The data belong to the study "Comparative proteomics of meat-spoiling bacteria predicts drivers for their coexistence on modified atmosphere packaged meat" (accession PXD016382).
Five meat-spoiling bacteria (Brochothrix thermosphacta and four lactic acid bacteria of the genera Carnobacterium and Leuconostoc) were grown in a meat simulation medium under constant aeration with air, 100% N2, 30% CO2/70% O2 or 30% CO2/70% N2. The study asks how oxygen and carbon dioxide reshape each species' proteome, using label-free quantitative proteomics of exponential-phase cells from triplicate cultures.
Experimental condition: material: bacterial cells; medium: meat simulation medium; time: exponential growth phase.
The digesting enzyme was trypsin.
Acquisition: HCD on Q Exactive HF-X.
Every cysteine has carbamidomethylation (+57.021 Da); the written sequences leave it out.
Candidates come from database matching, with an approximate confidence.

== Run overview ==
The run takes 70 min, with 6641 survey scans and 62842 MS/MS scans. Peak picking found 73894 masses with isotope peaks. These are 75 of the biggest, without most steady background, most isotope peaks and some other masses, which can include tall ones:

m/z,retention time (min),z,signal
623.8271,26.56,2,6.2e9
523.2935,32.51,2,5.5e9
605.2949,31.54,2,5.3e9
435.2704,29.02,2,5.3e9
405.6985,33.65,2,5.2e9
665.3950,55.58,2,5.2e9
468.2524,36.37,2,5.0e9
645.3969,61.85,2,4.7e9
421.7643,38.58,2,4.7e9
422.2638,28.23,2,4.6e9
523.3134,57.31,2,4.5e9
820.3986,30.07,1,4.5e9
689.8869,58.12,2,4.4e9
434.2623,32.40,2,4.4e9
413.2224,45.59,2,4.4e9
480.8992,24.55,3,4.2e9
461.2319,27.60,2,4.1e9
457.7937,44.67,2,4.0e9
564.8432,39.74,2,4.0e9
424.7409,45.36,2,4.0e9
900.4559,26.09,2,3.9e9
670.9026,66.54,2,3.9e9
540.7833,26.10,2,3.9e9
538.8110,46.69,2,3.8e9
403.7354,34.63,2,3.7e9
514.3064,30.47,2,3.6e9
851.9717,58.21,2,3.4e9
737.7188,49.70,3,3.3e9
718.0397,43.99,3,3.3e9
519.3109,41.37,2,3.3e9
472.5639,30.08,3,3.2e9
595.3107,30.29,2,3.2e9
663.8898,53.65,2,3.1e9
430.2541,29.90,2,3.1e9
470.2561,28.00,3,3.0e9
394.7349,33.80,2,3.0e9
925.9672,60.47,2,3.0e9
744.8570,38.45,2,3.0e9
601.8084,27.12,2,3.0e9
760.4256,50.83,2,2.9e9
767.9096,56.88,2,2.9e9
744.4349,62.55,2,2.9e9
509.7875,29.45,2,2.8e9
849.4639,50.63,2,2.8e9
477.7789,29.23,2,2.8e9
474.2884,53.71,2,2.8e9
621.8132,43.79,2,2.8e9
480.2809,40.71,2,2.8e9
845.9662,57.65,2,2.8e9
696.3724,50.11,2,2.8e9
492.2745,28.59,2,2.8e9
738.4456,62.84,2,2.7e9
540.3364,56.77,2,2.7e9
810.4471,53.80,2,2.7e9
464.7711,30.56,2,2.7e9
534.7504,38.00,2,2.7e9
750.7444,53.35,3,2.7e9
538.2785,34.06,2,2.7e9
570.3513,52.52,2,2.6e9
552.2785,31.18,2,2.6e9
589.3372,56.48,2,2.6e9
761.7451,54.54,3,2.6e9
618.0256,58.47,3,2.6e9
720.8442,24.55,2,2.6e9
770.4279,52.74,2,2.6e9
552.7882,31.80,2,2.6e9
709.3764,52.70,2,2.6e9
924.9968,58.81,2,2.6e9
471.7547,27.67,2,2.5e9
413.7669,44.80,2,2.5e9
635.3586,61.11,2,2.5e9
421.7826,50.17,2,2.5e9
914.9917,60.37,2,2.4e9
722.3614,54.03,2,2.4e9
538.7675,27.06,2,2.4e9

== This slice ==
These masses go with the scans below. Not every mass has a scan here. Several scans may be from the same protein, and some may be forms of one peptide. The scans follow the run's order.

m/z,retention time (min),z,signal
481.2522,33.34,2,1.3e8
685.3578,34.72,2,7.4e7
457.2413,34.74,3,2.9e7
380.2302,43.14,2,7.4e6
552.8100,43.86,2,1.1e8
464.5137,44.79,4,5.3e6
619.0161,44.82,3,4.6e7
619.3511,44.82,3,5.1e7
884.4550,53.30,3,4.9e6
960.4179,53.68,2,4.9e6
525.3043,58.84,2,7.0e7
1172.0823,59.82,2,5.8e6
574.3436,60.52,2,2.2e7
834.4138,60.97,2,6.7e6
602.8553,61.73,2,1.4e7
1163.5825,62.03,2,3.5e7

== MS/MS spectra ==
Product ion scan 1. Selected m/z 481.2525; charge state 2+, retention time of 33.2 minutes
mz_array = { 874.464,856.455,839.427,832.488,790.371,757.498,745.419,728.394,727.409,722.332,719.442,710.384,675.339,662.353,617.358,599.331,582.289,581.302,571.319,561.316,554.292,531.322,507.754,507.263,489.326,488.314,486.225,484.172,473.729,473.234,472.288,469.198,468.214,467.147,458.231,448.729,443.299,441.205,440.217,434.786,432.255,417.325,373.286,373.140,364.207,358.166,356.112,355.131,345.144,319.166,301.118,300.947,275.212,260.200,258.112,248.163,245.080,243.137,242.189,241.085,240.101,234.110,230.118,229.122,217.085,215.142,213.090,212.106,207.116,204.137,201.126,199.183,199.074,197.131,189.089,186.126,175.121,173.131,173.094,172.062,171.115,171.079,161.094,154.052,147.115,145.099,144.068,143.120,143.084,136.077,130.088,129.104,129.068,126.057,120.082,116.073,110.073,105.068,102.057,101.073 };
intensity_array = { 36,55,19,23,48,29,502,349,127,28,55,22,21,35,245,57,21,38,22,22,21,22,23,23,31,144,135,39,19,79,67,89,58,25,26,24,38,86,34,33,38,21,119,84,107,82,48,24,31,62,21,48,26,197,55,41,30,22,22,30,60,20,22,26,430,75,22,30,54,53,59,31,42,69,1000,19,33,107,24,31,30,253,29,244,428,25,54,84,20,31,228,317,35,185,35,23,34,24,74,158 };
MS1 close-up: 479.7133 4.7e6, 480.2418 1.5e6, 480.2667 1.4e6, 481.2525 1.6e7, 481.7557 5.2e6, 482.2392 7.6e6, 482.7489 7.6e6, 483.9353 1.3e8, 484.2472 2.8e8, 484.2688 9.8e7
Proposed sequence: SQ[+0.9840]QEDLIK (prob. 0.98)
Fragment ions:
- a2, 189.089
- y6, 745.419
- b2, 217.085
- y1, 147.115
- y6-NH3, 728.394
- y1-H2O, 129.104
- y5, 617.358
- y1-NH3, 130.088
- y2, 260.200
- Imm-Q, 101.073
- y4, 488.314
- int. QEDL, 486.225
- y6-H2O, 727.409
- y3, 373.286
- y6-H2O 2+, 364.207
- int. QED, 373.140
- int. EDL, 358.166
- Imm-E, 102.057
- int. DL-CO, 201.126
- y7-H2O, 856.455
- int. Q[+0.9840]Q, 258.112
- b2-H2O, 199.074
- y7, 874.464
- b3, 345.144
- int. ED, 245.080
- int. DL, 229.122
- int. QED-H2O, 355.131
- y2-H2O, 242.189
- int. Q[+0.9840]Q-CO, 230.118

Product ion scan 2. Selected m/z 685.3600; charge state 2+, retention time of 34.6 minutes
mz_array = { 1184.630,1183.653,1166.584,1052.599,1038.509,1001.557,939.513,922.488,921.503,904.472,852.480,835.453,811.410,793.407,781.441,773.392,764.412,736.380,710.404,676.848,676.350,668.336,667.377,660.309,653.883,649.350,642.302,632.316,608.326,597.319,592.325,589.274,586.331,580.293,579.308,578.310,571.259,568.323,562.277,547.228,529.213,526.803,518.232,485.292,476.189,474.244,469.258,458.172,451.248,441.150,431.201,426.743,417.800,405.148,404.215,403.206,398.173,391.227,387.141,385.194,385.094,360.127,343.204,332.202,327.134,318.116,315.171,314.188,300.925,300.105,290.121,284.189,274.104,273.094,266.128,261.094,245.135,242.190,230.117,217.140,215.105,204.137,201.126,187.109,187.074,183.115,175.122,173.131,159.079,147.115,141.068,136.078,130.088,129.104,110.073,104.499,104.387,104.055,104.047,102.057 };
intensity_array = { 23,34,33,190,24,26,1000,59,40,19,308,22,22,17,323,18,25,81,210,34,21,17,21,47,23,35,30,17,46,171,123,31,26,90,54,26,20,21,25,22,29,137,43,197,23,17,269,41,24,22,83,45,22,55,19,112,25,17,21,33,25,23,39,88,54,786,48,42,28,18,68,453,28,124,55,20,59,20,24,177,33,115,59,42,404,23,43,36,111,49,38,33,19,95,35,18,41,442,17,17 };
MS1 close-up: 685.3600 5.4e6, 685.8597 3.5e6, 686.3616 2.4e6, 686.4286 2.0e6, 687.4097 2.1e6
Proposed sequence: GEMISAAIQHQGK (prob. 0.99)
Fragment ions:
- y9, 939.513
- b3, 318.116
- Imm-M, 104.055
- b2, 187.074
- y7, 781.441
- y8, 852.480
- y4, 469.258
- y6, 710.404
- y10, 1052.599
- int. MI-CO, 217.140
- y5, 597.319
- y10 2+, 526.803
- y11 2+, 592.325
- y2, 204.137
- a4, 403.206
- a2, 159.079
- y1-H2O, 129.104
- y5-NH3, 580.293
- b4, 431.201
- a3, 290.121
- int. IS, 201.126
- y9-NH3, 922.488
- int. MI, 245.135
- int. QH, 266.128
- y1, 147.115
- y3-NH3, 315.171
- b7, 660.309
- y8 2+, 426.743
- b5, 518.232
- y3-H2O, 314.188
- y2-NH3, 187.109
- y9-H2O, 921.503
- int. ISAA, 343.204
- int. IS-CO, 173.131
- Imm-H, 110.073
- p-NH3 2+, 676.848
- b11, 1166.584
- b6, 589.274
- b7-H2O, 642.302
- y7-NH3, 764.412
- y4-H2O, 451.248
- int. SAA, 230.117
- b10, 1038.509
- int. IS-H2O, 183.115
- y8-NH3, 835.453
- p-H2O 2+, 676.350
- int. EM, 261.094
- b6-H2O, 571.259
- y1-NH3, 130.088
- b8, 773.392
- b3-H2O, 300.105
- y7 2+, 391.227
- a7, 632.316
- Imm-E, 102.057

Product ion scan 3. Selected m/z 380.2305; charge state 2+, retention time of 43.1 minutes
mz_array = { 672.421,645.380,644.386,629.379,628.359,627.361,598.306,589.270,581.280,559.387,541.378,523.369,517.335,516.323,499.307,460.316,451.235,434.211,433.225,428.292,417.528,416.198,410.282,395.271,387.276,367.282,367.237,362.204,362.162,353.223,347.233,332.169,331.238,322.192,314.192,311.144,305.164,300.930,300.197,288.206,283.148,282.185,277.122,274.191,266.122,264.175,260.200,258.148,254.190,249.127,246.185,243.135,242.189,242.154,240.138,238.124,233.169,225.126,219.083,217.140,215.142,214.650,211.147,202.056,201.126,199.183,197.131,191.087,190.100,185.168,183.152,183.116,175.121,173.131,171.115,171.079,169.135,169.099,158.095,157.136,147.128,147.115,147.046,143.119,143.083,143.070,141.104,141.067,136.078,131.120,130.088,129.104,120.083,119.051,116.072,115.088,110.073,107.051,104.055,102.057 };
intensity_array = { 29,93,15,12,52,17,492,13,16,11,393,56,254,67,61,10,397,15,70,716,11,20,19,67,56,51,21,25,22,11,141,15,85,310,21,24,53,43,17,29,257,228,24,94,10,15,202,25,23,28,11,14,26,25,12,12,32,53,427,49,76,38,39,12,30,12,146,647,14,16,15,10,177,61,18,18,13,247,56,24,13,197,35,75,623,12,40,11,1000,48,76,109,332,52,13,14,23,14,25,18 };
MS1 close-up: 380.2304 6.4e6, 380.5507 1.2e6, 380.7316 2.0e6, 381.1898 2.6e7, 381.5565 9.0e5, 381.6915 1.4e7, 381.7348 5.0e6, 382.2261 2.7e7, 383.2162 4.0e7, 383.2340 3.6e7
Proposed sequence: SMIPAIK (prob. 0.99)
Fragment ions:
- y4, 428.292
- a2, 191.087
- b2, 219.083
- y5, 541.378
- int. IPA, 282.185
- y2, 260.200
- y1, 147.115
- y1-H2O, 129.104
- y3, 331.238
- y1-NH3, 130.088
- int. IPAI, 395.271
- y4 2+, 214.650
- y6, 672.421
- y2-H2O, 242.189
- Imm-M, 104.055
- y4-H2O, 410.282
- b3, 332.169

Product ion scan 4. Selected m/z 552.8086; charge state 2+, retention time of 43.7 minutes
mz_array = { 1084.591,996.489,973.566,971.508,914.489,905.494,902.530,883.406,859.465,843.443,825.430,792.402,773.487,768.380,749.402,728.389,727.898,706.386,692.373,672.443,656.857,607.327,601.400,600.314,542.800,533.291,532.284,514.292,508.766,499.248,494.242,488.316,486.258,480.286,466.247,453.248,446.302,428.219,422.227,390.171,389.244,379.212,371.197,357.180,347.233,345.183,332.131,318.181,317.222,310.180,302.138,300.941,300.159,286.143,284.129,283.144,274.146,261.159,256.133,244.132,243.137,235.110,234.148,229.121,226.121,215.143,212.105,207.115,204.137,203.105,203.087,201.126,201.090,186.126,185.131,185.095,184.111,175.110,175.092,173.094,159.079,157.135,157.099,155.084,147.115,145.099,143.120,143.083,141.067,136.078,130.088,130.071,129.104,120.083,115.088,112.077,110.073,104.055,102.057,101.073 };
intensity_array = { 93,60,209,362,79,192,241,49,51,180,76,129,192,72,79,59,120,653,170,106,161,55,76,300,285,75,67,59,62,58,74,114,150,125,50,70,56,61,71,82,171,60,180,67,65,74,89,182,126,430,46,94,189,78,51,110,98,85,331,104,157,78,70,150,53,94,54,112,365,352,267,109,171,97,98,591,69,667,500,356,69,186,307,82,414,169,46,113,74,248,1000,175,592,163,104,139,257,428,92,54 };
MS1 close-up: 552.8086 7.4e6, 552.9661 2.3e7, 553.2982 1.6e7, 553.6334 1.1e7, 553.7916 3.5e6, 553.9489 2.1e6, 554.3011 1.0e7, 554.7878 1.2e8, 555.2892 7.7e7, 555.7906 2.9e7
Proposed sequence: MAETALVLEK (prob. 0.99)
Fragment ions:
- y1-NH3, 130.088
- y1-H2O, 129.104
- a2, 175.092
- Imm-M, 104.055
- y1, 147.115
- b2, 203.087
- y8, 902.530
- y9, 973.566
- y7, 773.487
- y3, 389.244
- y4, 488.316
- y6, 672.443
- Imm-E, 102.057
- b3, 332.131
- y5, 601.400
- int. AET-H2O, 284.129
- int. AET, 302.138

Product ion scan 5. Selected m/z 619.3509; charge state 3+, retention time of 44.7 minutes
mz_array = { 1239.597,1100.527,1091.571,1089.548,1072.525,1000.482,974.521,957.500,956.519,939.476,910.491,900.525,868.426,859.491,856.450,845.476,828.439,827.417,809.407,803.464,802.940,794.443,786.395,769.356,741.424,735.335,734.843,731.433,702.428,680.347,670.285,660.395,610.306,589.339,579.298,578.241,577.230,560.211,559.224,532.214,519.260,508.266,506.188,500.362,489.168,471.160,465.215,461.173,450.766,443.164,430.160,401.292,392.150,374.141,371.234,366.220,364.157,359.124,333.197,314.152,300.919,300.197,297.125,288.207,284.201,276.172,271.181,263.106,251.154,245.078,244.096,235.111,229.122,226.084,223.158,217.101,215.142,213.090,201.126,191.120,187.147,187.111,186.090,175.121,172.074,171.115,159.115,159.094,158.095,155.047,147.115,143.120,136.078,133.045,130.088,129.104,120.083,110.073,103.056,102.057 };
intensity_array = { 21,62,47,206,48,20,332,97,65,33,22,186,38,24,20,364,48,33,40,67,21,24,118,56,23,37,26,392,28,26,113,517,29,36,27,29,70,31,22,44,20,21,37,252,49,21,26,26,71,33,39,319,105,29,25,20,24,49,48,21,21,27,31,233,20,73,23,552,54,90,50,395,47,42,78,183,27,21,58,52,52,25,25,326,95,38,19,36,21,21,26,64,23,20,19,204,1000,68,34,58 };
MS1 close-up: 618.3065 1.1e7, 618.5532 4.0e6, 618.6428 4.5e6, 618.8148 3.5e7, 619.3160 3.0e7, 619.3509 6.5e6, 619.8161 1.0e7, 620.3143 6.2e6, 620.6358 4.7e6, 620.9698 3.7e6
Proposed sequence: HIQEATFKPTIEALTR picked at isotope +1 (prob. 0.98)
Fragment ions:
- Imm-F, 120.083
- y1, 175.121
- y8, 900.525
- a2, 223.158
- y2, 276.172
- y8 2+, 450.766
- Imm-H, 110.073
- y7, 803.464
- Imm-E, 102.057
- b2, 251.154
- b7-H2O, 809.407
- y5, 589.339
- b7, 827.417
- y6, 702.428
- b5, 579.298
- b6, 680.347
- y15 2+, 859.491
- y14-NH3 2+, 794.443
- b4, 508.266
- y14 2+, 802.940
- y1-NH3, 158.095

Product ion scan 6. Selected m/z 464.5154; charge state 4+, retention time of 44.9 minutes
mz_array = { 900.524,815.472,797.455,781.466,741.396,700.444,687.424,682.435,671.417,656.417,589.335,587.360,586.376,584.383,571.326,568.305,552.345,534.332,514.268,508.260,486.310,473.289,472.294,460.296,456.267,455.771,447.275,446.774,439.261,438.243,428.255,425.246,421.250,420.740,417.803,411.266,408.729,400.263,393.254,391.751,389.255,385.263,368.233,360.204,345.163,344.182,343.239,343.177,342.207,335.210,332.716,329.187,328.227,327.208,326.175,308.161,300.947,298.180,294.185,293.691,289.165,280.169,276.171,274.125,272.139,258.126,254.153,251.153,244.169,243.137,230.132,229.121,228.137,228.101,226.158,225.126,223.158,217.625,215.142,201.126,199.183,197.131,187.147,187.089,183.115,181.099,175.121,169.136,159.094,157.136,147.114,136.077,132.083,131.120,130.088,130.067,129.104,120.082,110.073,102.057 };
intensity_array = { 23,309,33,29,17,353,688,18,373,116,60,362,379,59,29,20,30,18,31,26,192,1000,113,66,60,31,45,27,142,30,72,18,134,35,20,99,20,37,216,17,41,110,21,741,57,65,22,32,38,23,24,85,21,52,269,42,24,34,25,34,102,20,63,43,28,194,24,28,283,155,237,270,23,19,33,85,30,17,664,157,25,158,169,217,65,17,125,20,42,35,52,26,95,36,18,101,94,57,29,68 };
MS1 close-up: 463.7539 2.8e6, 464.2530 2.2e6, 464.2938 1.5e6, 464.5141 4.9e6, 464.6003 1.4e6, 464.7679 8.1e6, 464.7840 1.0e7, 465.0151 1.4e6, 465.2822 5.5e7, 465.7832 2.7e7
Proposed sequence: HIQEATFKPTIEALTR (prob. 0.90)
Fragment ions:
- y1, 175.121
- Imm-E, 102.057
- y4, 460.296
- y2, 276.171
- y5, 589.335
- Imm-F, 120.082
- y3, 389.255
- a2, 223.158
- y5-H2O, 571.326
- Imm-H, 110.073
- b2, 251.153
- b4, 508.260
- y8, 900.524
- b10-H2O 2+, 568.305
Probably co-isolated: AWSGLAVPK (2+), giving y1 147.114, y2 244.169, b2 258.126, y3 343.239, b3 345.163, y6 584.383, y7 671.417

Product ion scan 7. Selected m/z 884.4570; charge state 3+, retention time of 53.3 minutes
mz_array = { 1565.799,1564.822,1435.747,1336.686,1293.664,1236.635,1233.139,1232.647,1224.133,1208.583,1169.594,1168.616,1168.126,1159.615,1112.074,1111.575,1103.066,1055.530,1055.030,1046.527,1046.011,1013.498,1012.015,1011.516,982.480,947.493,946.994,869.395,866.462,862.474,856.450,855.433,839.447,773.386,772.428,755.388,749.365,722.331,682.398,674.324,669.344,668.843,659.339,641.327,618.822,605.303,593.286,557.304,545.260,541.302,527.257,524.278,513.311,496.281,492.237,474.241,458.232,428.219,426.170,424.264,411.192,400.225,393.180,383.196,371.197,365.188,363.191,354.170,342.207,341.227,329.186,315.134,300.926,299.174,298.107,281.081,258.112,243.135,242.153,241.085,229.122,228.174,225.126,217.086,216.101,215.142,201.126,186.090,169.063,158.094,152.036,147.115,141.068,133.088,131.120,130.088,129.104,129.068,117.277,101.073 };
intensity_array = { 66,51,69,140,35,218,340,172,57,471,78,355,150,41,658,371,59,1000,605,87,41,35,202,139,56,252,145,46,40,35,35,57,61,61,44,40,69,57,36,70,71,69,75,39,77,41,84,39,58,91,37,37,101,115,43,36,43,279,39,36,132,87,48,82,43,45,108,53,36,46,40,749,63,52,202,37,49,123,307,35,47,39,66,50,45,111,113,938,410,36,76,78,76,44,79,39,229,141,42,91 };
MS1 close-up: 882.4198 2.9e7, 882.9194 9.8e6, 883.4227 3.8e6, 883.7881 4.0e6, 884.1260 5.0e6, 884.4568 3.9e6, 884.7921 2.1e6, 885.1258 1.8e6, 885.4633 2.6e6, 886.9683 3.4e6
Proposed sequence: GQELLSESQLEVKPELFETESEK picked at isotope +2 (prob. 0.99)
Fragment ions:
- y18 2+ isotope, 1055.530
- b2, 186.090
- b3, 315.134
- y19 2+ isotope, 1112.074
- y18 2+, 1055.030
- y10, 1208.583
- b2-NH3, 169.063
- y19 2+, 1111.575
- y21 2+ isotope, 1233.139
- int. QL, 242.153
- b4, 428.219
- y16 2+ isotope, 947.493
- y1-H2O, 129.104
- b3-NH3, 298.107
- y17 2+ isotope, 1012.015
- y21 2+, 1232.647
- y20 2+, 1168.126
- y16 2+, 946.994
- y11, 1336.686
- y17 2+, 1011.516
- b4-NH3, 411.192
- int. EL, 243.135
- int. LS, 201.126
- int. EL-CO, 215.142
- y3, 363.191
- a5, 513.311
- Imm-Q, 101.073
- b5, 541.302
- y18-NH3 2+, 1046.527
- a4, 400.225
- y5, 593.286
- y1, 147.115
- y11 2+ isotope, 669.344
- y11 2+, 668.843
- y12, 1435.747
- int. EL-H2O, 225.126
- y14 2+, 839.447
- y19-NH3 2+, 1103.066
- y6, 722.331
- y21-NH3 2+, 1224.133
- y8, 982.480
- int. SE, 217.086
- int. QE, 258.112
- int. EV, 229.122
- y7, 869.395
- int. SQ, 216.101
- y4, 492.237
- int. QEL, 371.197
- int. ESQL, 458.232
- y20-NH3 2+, 1159.615
- y18-H2O 2+, 1046.011
- int. SQL, 329.186
- y1-NH3, 130.088
- int. VK, 228.174
- b5-NH3, 524.278
- a2, 158.094
- int. LEV, 342.207

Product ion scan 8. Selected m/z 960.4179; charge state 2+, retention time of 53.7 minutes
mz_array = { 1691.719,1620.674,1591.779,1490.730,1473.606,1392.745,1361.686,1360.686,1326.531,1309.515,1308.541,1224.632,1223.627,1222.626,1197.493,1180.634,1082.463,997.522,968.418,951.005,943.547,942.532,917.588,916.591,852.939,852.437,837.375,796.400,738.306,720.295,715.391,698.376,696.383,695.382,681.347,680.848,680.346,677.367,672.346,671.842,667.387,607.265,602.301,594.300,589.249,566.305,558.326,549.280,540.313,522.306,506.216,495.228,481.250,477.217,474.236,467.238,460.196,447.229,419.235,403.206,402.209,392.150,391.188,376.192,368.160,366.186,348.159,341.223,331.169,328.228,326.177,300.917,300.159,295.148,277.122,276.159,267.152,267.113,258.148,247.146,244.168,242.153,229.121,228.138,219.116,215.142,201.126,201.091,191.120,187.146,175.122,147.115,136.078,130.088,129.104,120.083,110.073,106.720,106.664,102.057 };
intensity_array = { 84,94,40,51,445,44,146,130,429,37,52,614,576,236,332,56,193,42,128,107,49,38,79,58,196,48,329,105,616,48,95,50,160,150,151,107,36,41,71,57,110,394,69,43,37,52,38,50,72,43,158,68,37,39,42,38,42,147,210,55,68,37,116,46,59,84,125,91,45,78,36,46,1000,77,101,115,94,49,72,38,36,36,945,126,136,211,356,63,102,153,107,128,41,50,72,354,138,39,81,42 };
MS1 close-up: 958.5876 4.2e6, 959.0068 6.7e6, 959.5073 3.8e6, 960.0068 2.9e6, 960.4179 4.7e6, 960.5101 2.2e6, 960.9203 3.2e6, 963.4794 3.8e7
Proposed sequence: VEAFFEDNMVMTDDEK (prob. 0.99)
Fragment ions:
- b3, 300.159
- b2, 229.121
- y6, 738.306
- y12, 1473.606
- y11, 1326.531
- y5, 607.265
- a2, 201.126
- Imm-F, 120.083
- y10, 1197.493
- y7, 837.375
- a4, 419.235
- y9, 1082.463
- y4, 506.216
- b4, 447.229
- int. AF, 219.116
- y8, 968.418
- y1, 147.115
- int. EAF, 348.159
- y3, 391.188
- y2, 276.159
- int. AF-CO, 191.120
- int. FE, 277.122
- y13, 1620.674
- int. FF-CO, 267.152
- y14, 1691.719
- int. AFF, 366.186
- int. FF, 295.148
- y1-H2O, 129.104
- y2-H2O, 258.148
- int. EAFF, 495.228
- int. EA, 201.091
- a5, 566.305
- y1-NH3, 130.088
- y6-H2O, 720.295
- b5, 594.300
- Imm-E, 102.057
- y5-H2O, 589.249
- y11-NH3, 1309.515
- int. FED, 392.150

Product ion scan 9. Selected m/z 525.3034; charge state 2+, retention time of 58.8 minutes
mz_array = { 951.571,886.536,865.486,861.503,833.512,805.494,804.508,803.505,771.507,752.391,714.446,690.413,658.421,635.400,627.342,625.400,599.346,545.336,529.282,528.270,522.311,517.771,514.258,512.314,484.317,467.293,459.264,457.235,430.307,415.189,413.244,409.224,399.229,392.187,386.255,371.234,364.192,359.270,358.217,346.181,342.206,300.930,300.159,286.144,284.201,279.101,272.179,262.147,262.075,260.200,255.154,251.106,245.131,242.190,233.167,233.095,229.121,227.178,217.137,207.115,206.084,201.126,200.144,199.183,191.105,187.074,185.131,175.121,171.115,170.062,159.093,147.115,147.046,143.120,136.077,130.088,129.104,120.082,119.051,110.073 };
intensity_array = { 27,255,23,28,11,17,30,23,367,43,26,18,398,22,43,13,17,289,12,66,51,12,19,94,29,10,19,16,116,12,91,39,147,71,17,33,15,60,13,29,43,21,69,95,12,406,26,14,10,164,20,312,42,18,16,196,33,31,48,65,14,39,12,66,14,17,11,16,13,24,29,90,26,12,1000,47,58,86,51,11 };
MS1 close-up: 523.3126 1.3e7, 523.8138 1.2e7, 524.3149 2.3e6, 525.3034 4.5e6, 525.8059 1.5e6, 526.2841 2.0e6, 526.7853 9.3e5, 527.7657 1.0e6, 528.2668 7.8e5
Proposed sequence: YDIIDAVLK (prob. 0.99)
Fragment ions:
- Imm-Y, 136.077
- b2, 279.101
- y6, 658.421
- y7, 771.507
- a2, 251.106
- y5, 545.336
- y8, 886.536
- y2, 260.200
- int. IDAV, 399.229
- y4, 430.307
- int. DAV, 286.144
- int. IIDA, 413.244
- y1, 147.115
- b3, 392.187
- int. IDA, 300.159
- int. II-CO, 199.183
- y3, 359.270
- y1-H2O, 129.104
- y1-NH3, 130.088
- int. DII, 342.206
- int. DI-CO, 201.126
- int. DI, 229.121
- int. II, 227.178
- y2-H2O, 242.190
- int. DA, 187.074
- y7 2+, 386.255
- int. DIID, 457.235
- a3, 364.192
- int. AV, 171.115
- int. AV-CO, 143.120
- int. AVL, 284.201

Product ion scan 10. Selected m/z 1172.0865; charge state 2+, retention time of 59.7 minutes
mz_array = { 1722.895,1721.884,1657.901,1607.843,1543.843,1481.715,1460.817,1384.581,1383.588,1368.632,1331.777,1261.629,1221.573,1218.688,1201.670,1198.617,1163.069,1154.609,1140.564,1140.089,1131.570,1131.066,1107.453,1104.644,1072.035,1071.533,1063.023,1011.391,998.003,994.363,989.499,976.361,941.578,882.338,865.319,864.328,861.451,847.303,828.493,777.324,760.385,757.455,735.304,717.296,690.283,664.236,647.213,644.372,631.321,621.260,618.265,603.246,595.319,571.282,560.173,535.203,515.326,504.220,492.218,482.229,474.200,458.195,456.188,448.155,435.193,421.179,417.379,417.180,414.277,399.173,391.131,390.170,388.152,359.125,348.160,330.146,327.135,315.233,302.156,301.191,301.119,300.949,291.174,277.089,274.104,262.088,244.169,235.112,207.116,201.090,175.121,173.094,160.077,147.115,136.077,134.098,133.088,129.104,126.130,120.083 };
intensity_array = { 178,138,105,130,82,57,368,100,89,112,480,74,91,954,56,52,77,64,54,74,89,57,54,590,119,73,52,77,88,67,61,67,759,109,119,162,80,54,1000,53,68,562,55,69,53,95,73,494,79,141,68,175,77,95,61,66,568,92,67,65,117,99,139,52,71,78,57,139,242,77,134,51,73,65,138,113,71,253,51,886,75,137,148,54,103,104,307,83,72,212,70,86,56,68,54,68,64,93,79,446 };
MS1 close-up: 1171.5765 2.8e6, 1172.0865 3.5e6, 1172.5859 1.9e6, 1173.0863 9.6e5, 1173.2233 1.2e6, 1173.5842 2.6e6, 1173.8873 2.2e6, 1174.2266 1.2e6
Proposed sequence: EAFSGENM[+15.9949]ELNYLALETLGPK picked at isotope +1 (prob. 0.99)
Fragment ions:
- y8, 828.493
- y11, 1218.688
- y3, 301.191
- y9, 941.578
- y10, 1104.644
- y5, 515.326
- y7, 757.455
- y6, 644.372
- y12, 1331.777
- Imm-F, 120.083
- y13, 1460.817
- y2, 244.169
- y4, 414.277
- b2, 201.090
- b6-H2O, 603.246
- b8-H2O, 864.328
- b6, 621.260
- b4-H2O, 417.180
- b3, 348.160
- int. ENM[+15.9949], 391.131
- y14, 1607.843
- y19 2+ isotope, 1072.035
- b8-NH3, 865.319
- b5-H2O, 474.200
- b3-H2O, 330.146
- b8, 882.338
- y15-CH4SO, 1657.901
- int. NM[+15.9949], 262.088
- int. SGE, 274.104
- y1-H2O, 129.104
- int. NM[+15.9949]EL, 504.220
- y18 2+, 998.003
- a2, 173.094
- int. FS, 235.112
- y15 2+, 861.451
- int. FSGE, 421.179
- p-NH3 2+, 1163.069
- b9, 1011.391
- int. GEN, 301.119
- int. SGEN, 388.152
- y19 2+, 1071.533
- int. FS-CO, 207.116
- b4, 435.193
- b7-H2O, 717.296
- y1, 147.115
- b9-NH3, 994.363
- b5, 492.218
- y18-NH3 2+, 989.499
- y11-NH3, 1201.670
- b7, 735.304
- int. M[+15.9949]E, 277.089
- Imm-Y, 136.077
- b10-NH3, 1107.453
- int. GENM[+15.9949], 448.155
- y19-NH3 2+, 1063.023

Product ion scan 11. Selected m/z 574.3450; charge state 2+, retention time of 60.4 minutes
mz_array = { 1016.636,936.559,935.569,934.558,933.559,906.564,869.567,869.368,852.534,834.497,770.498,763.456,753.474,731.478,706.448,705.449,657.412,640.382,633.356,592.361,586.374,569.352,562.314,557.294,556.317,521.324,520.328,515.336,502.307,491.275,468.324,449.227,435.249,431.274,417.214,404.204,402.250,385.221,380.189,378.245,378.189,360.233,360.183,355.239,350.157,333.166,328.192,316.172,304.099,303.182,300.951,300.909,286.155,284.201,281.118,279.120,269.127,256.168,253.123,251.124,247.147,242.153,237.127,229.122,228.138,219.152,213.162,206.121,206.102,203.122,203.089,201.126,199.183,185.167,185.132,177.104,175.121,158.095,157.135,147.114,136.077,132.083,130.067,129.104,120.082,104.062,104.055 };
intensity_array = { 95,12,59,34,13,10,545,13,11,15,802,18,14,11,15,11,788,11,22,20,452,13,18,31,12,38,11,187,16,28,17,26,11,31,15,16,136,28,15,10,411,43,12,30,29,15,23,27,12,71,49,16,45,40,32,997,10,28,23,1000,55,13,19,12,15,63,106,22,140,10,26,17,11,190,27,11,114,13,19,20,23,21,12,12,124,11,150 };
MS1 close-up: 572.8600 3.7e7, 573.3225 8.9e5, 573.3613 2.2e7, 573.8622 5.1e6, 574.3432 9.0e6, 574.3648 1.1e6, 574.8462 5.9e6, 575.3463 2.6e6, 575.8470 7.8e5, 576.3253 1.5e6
Proposed sequence: MFVLAALVQR (prob. 0.99)
Fragment ions:
- a2, 251.124
- b2, 279.120
- y7, 770.498
- y6, 657.412
- y8, 869.567
- y5, 586.374
- b3, 378.189
- int. VL-CO, 185.167
- y4, 515.336
- Imm-M, 104.055
- y3, 402.250
- Imm-F, 120.082
- y1, 175.121
- int. VL, 213.162
- y9, 1016.636
- y2, 303.182
- int. FV-CO, 219.152
- int. FV, 247.147
- y2-NH3, 286.155
- int. FVL, 360.233
- int. VLA, 284.201
- int. VLAA, 355.239
- b4, 491.275
- int. LAA, 256.168
- y3-NH3, 385.221
- int. LA, 185.132
- b6, 633.356
- int. LA-CO, 157.135
- b5, 562.314
- int. VQ, 228.138
- y7-NH3, 753.474
- y5-NH3, 569.352
- y1-NH3, 158.095
- y6-NH3, 640.382
- y8-NH3, 852.534

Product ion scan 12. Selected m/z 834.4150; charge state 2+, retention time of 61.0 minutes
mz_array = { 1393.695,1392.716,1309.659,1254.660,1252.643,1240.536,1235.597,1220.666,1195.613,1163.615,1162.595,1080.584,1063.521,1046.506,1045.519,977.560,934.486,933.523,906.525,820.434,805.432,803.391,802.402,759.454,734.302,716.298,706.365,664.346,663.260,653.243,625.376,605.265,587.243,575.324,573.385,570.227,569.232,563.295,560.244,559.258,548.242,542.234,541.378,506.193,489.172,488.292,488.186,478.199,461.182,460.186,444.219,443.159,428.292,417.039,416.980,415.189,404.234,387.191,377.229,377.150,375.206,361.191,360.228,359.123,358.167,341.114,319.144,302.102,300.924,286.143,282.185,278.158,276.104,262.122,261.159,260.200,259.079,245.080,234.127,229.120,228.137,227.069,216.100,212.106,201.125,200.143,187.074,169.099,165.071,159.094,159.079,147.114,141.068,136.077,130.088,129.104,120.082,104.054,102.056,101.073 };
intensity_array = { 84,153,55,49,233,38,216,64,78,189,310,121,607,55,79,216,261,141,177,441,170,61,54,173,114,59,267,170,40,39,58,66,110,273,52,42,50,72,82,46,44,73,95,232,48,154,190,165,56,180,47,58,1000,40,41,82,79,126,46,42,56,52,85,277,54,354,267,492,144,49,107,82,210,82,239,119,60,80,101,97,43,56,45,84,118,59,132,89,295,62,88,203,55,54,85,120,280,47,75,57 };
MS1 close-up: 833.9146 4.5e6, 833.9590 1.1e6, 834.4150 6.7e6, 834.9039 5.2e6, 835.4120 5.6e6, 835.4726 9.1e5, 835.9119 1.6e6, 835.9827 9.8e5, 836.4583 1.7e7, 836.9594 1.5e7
Relative to scan 3, the neutral mass is about 908.37 Da heavier. The peaks in common include that scan's y1, y2, y4 and y5. Moved by the same mass: that scan's b3 to 1240.536 (b11 here).
Proposed sequence: M[+15.9949]QN[+0.9840]GGWAFSMIPAIK (prob. 0.98)
Fragment ions:
- y4, 428.292
- Imm-F, 120.082
- y9, 977.560
- b2, 276.104
- y1, 147.114
- y8, 906.525
- y7, 759.454
- y13, 1392.716
- y1-H2O, 129.104
- y2, 260.200
- int. IPA, 282.185
- y5, 541.378
- y1-NH3, 130.088
- b2-CH4SO, 212.106
- y11, 1220.666
- Imm-W, 159.094
- b2-NH3, 259.079
- Imm-Q, 101.073
- Imm-M, 104.054
- b11, 1240.536

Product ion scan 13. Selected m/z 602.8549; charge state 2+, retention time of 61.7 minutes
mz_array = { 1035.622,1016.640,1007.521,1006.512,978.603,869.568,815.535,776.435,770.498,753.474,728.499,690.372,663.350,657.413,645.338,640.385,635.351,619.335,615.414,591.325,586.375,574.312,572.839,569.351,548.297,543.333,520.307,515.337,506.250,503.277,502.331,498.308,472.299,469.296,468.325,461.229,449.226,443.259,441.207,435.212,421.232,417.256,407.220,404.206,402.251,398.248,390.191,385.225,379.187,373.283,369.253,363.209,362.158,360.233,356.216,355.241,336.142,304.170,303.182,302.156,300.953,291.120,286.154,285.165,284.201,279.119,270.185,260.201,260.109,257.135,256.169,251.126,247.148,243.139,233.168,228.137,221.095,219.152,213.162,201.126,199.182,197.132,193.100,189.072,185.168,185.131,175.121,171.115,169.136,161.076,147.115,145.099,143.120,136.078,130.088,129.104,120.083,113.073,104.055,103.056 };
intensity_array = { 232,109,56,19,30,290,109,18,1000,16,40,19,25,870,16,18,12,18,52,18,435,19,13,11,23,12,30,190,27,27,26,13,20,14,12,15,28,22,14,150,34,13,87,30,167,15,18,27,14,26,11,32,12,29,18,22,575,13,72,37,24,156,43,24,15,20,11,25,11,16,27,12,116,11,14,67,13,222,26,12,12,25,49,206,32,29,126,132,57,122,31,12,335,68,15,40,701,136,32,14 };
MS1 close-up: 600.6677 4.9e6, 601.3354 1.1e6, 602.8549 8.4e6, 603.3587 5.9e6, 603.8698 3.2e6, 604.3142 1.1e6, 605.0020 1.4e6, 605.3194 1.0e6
Against scan 11, the neutral mass is about 57.02 Da heavier. Shared peaks include scan 11's y2, y3, y4, y5, y6, y7, y8 and y9. Moved by the same mass: that scan's b2 to 336.142 (b3 here), b3 to 435.212 (b4 here), b4 to 548.297 (b5 here), b5 to 619.335 (b6 here), b6 to 690.372 (b7 here).
Proposed sequence: GMFVLAALVQR (prob. 0.99)
Fragment ions:
- y7, 770.498
- y6, 657.413
- Imm-F, 120.083
- b3, 336.142
- y5, 586.375
- y8, 869.568
- int. FV-CO, 219.152
- b2, 189.072
- y4, 515.337
- y3, 402.251
- b4, 435.212
- y1, 175.121
- a2, 161.076
- int. FV, 247.148
- y9, 1016.640
- y2, 303.182
- int. VQ, 228.137
- y2-NH3, 286.154
- Imm-M, 104.055
- int. VL-CO, 185.168
- int. FVL, 360.233
- int. LA, 185.131
- int. LAA, 256.169
- y3-NH3, 385.225
- int. VL, 213.162
- b5, 548.297
- int. VLAA, 355.241
- int. MF, 279.119
- b7, 690.372
- b6, 619.335
- y6-NH3, 640.385
- y7-NH3, 753.474
- int. VLA, 284.201
- y4-NH3, 498.308
- int. MF-CO, 251.126
- int. LAAL, 369.253
- y5-NH3, 569.351

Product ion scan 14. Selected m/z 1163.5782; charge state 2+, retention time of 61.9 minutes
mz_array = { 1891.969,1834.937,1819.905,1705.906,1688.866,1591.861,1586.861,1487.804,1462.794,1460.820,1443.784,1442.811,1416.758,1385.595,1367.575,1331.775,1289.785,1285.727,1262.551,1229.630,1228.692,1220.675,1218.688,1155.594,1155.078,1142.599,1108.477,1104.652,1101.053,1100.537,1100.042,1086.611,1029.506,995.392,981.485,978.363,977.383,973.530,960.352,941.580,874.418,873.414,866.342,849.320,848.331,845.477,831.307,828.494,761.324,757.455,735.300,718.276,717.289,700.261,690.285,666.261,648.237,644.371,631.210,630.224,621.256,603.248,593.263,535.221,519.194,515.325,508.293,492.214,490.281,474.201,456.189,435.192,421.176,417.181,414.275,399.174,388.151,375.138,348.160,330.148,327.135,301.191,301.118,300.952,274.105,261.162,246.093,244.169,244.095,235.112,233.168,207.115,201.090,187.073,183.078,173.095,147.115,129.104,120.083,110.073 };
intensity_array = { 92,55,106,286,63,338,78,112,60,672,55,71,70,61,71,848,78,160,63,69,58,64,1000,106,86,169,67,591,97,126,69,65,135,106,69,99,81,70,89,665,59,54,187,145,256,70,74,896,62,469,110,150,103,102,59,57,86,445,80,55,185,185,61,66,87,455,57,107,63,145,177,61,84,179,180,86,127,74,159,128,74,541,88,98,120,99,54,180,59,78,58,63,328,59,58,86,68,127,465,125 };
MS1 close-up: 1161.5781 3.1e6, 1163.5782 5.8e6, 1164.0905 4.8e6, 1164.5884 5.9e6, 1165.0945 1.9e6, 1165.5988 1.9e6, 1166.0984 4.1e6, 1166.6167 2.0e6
Proposed sequence: EAFSGENMELNYLALETLGPK (prob. 0.99)
Fragment ions:
- y11, 1218.688
- y8, 828.494
- y12, 1331.775
- y13, 1460.820
- y9, 941.580
- y10, 1104.652
- y3, 301.191
- y7, 757.455
- Imm-F, 120.083
- y5, 515.325
- y6, 644.371
- y14, 1591.861
- b2, 201.090
- y15, 1705.906
- b8-H2O, 848.331
- b8, 866.342
- b6-H2O, 603.248
- b6, 621.256
- y2, 244.169
- y4, 414.275
- b4-H2O, 417.181
- b3, 348.160
- b7-NH3, 718.276
- b8-NH3, 849.320
- b5-H2O, 474.201
- b3-H2O, 330.148
- y1-H2O, 129.104
- int. SGEN, 388.151
- int. SGE, 274.105
- b7, 735.300
- b5, 492.214
- b9, 995.392
- b7-H2O, 717.289
- b9-NH3, 978.363
- y17, 1891.969
- int. GEN, 301.118
- p-NH3 2+, 1155.078
- a2, 173.095
- int. FSGE, 421.176
- b9-H2O, 977.383
- int. FS, 235.112
- int. ENM, 375.138
- b12-H2O, 1367.575
- y13-H2O, 1442.811
- y18-NH3 2+, 981.485
- y1, 147.115
- b10, 1108.477
- int. FS-CO, 207.115
- y15-NH3, 1688.866
- a6, 593.263
- b12, 1385.595
- b4, 435.192
- int. EN, 244.095
- int. GE, 187.073
- b2-H2O, 183.078
- y13-NH3, 1443.784
- y16, 1834.937
- int. NM, 246.093

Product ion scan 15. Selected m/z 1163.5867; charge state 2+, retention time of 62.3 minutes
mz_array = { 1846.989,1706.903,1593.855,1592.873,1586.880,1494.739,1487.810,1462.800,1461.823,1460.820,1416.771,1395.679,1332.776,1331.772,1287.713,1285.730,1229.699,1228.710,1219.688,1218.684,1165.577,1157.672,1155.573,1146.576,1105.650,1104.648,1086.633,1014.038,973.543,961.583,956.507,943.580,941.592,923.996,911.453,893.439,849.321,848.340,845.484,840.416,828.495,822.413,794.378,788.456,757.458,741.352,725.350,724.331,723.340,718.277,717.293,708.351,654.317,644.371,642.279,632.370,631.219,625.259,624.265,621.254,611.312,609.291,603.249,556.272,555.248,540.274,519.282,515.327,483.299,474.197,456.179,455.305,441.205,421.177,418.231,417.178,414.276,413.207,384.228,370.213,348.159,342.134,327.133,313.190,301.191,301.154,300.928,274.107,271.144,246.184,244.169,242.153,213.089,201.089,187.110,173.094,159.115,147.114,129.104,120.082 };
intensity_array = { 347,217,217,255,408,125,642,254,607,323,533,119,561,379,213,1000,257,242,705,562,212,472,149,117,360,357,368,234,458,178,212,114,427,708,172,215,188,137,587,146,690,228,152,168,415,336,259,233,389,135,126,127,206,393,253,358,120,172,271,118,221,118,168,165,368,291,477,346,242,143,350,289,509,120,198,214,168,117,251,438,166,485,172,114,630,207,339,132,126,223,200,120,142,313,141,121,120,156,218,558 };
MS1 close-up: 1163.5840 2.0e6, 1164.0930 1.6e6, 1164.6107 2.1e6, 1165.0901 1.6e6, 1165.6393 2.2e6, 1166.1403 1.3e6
Same precursor as scan 14 and at about the same time. Shared peaks include that scan's y5, y6, y7, y8, y10, y11, y12 and y13.
Proposed sequence: EAFSGENMELNYLALETLGPK (prob. 0.99)
Fragment ions:
- y11 isotope, 1219.688
- y8, 828.495
- y3, 301.191
- y11, 1218.684
- y12 isotope, 1332.776
- Imm-F, 120.082
- y7, 757.458
- y6, 644.371
- y12, 1331.772
- y10-H2O, 1086.633
- y10 isotope, 1105.650
- y10, 1104.648
- y5, 515.327
- y13, 1460.820
- b2, 201.089
- y1-H2O, 129.104
- b4-H2O, 417.178
- y2, 244.169
- b8-NH3, 849.321
- y4, 414.276
- b6-H2O, 603.249
- b3, 348.159
- y1, 147.114
- b5-H2O, 474.197
- b8-H2O, 848.340
- b7-NH3, 718.277
- int. SGE, 274.107
- b7-H2O, 717.293
- a2, 173.094
- int. FSGE, 421.177
- b6, 621.254

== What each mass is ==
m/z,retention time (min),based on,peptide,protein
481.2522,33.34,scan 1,SQ[+0.9840]QEDLIK,glyS
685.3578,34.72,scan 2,GEMISAAIQHQGK,glyS
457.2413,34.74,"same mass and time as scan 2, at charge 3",GEMISAAIQHQGK,glyS
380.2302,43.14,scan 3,SMIPAIK,PTS system mannose/fructose/sorbose family transporter subunit IID (A0AAW9JX63)
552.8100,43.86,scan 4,MAETALVLEK,glyS
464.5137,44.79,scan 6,HIQEATFKPTIEALTR,glyS
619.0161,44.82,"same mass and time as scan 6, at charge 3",HIQEATFKPTIEALTR,glyS
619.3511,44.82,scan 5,HIQEATFKPTIEALTR picked at isotope +1,glyS
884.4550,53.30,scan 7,GQELLSESQLEVKPELFETESEK picked at isotope +2,glyS
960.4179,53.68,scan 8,VEAFFEDNMVMTDDEK,glyS
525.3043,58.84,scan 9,YDIIDAVLK,glyS
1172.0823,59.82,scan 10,EAFSGENM[+15.9949]ELNYLALETLGPK picked at isotope +1,glyS
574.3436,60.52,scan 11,MFVLAALVQR,PTS system mannose/fructose/sorbose family transporter subunit IID (A0AAW9JX63)
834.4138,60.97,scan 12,M[+15.9949]QN[+0.9840]GGWAFSMIPAIK,PTS system mannose/fructose/sorbose family transporter subunit IID (A0AAW9JX63)
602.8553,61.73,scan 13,GMFVLAALVQR,PTS system mannose/fructose/sorbose family transporter subunit IID (A0AAW9JX63)
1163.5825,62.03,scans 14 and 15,EAFSGENMELNYLALETLGPK,glyS

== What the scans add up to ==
- Scans 1, 2, 4, 5, 6, 7, 8, 9, 10, 14 and 15: 8 peptides of Glycine--tRNA ligase beta subunit (glyS, A0AAW9K0B3). These scans cover residues 504-516, 547-589, 597-619 and 630-666 of its 694 residues.
- Scans 3, 11, 12 and 13: 4 peptides of PTS system mannose/fructose/sorbose family transporter subunit IID (RAK27_14625, A0AAW9JX63). These scans cover residues 31-45 and 189-199 of its 303 residues.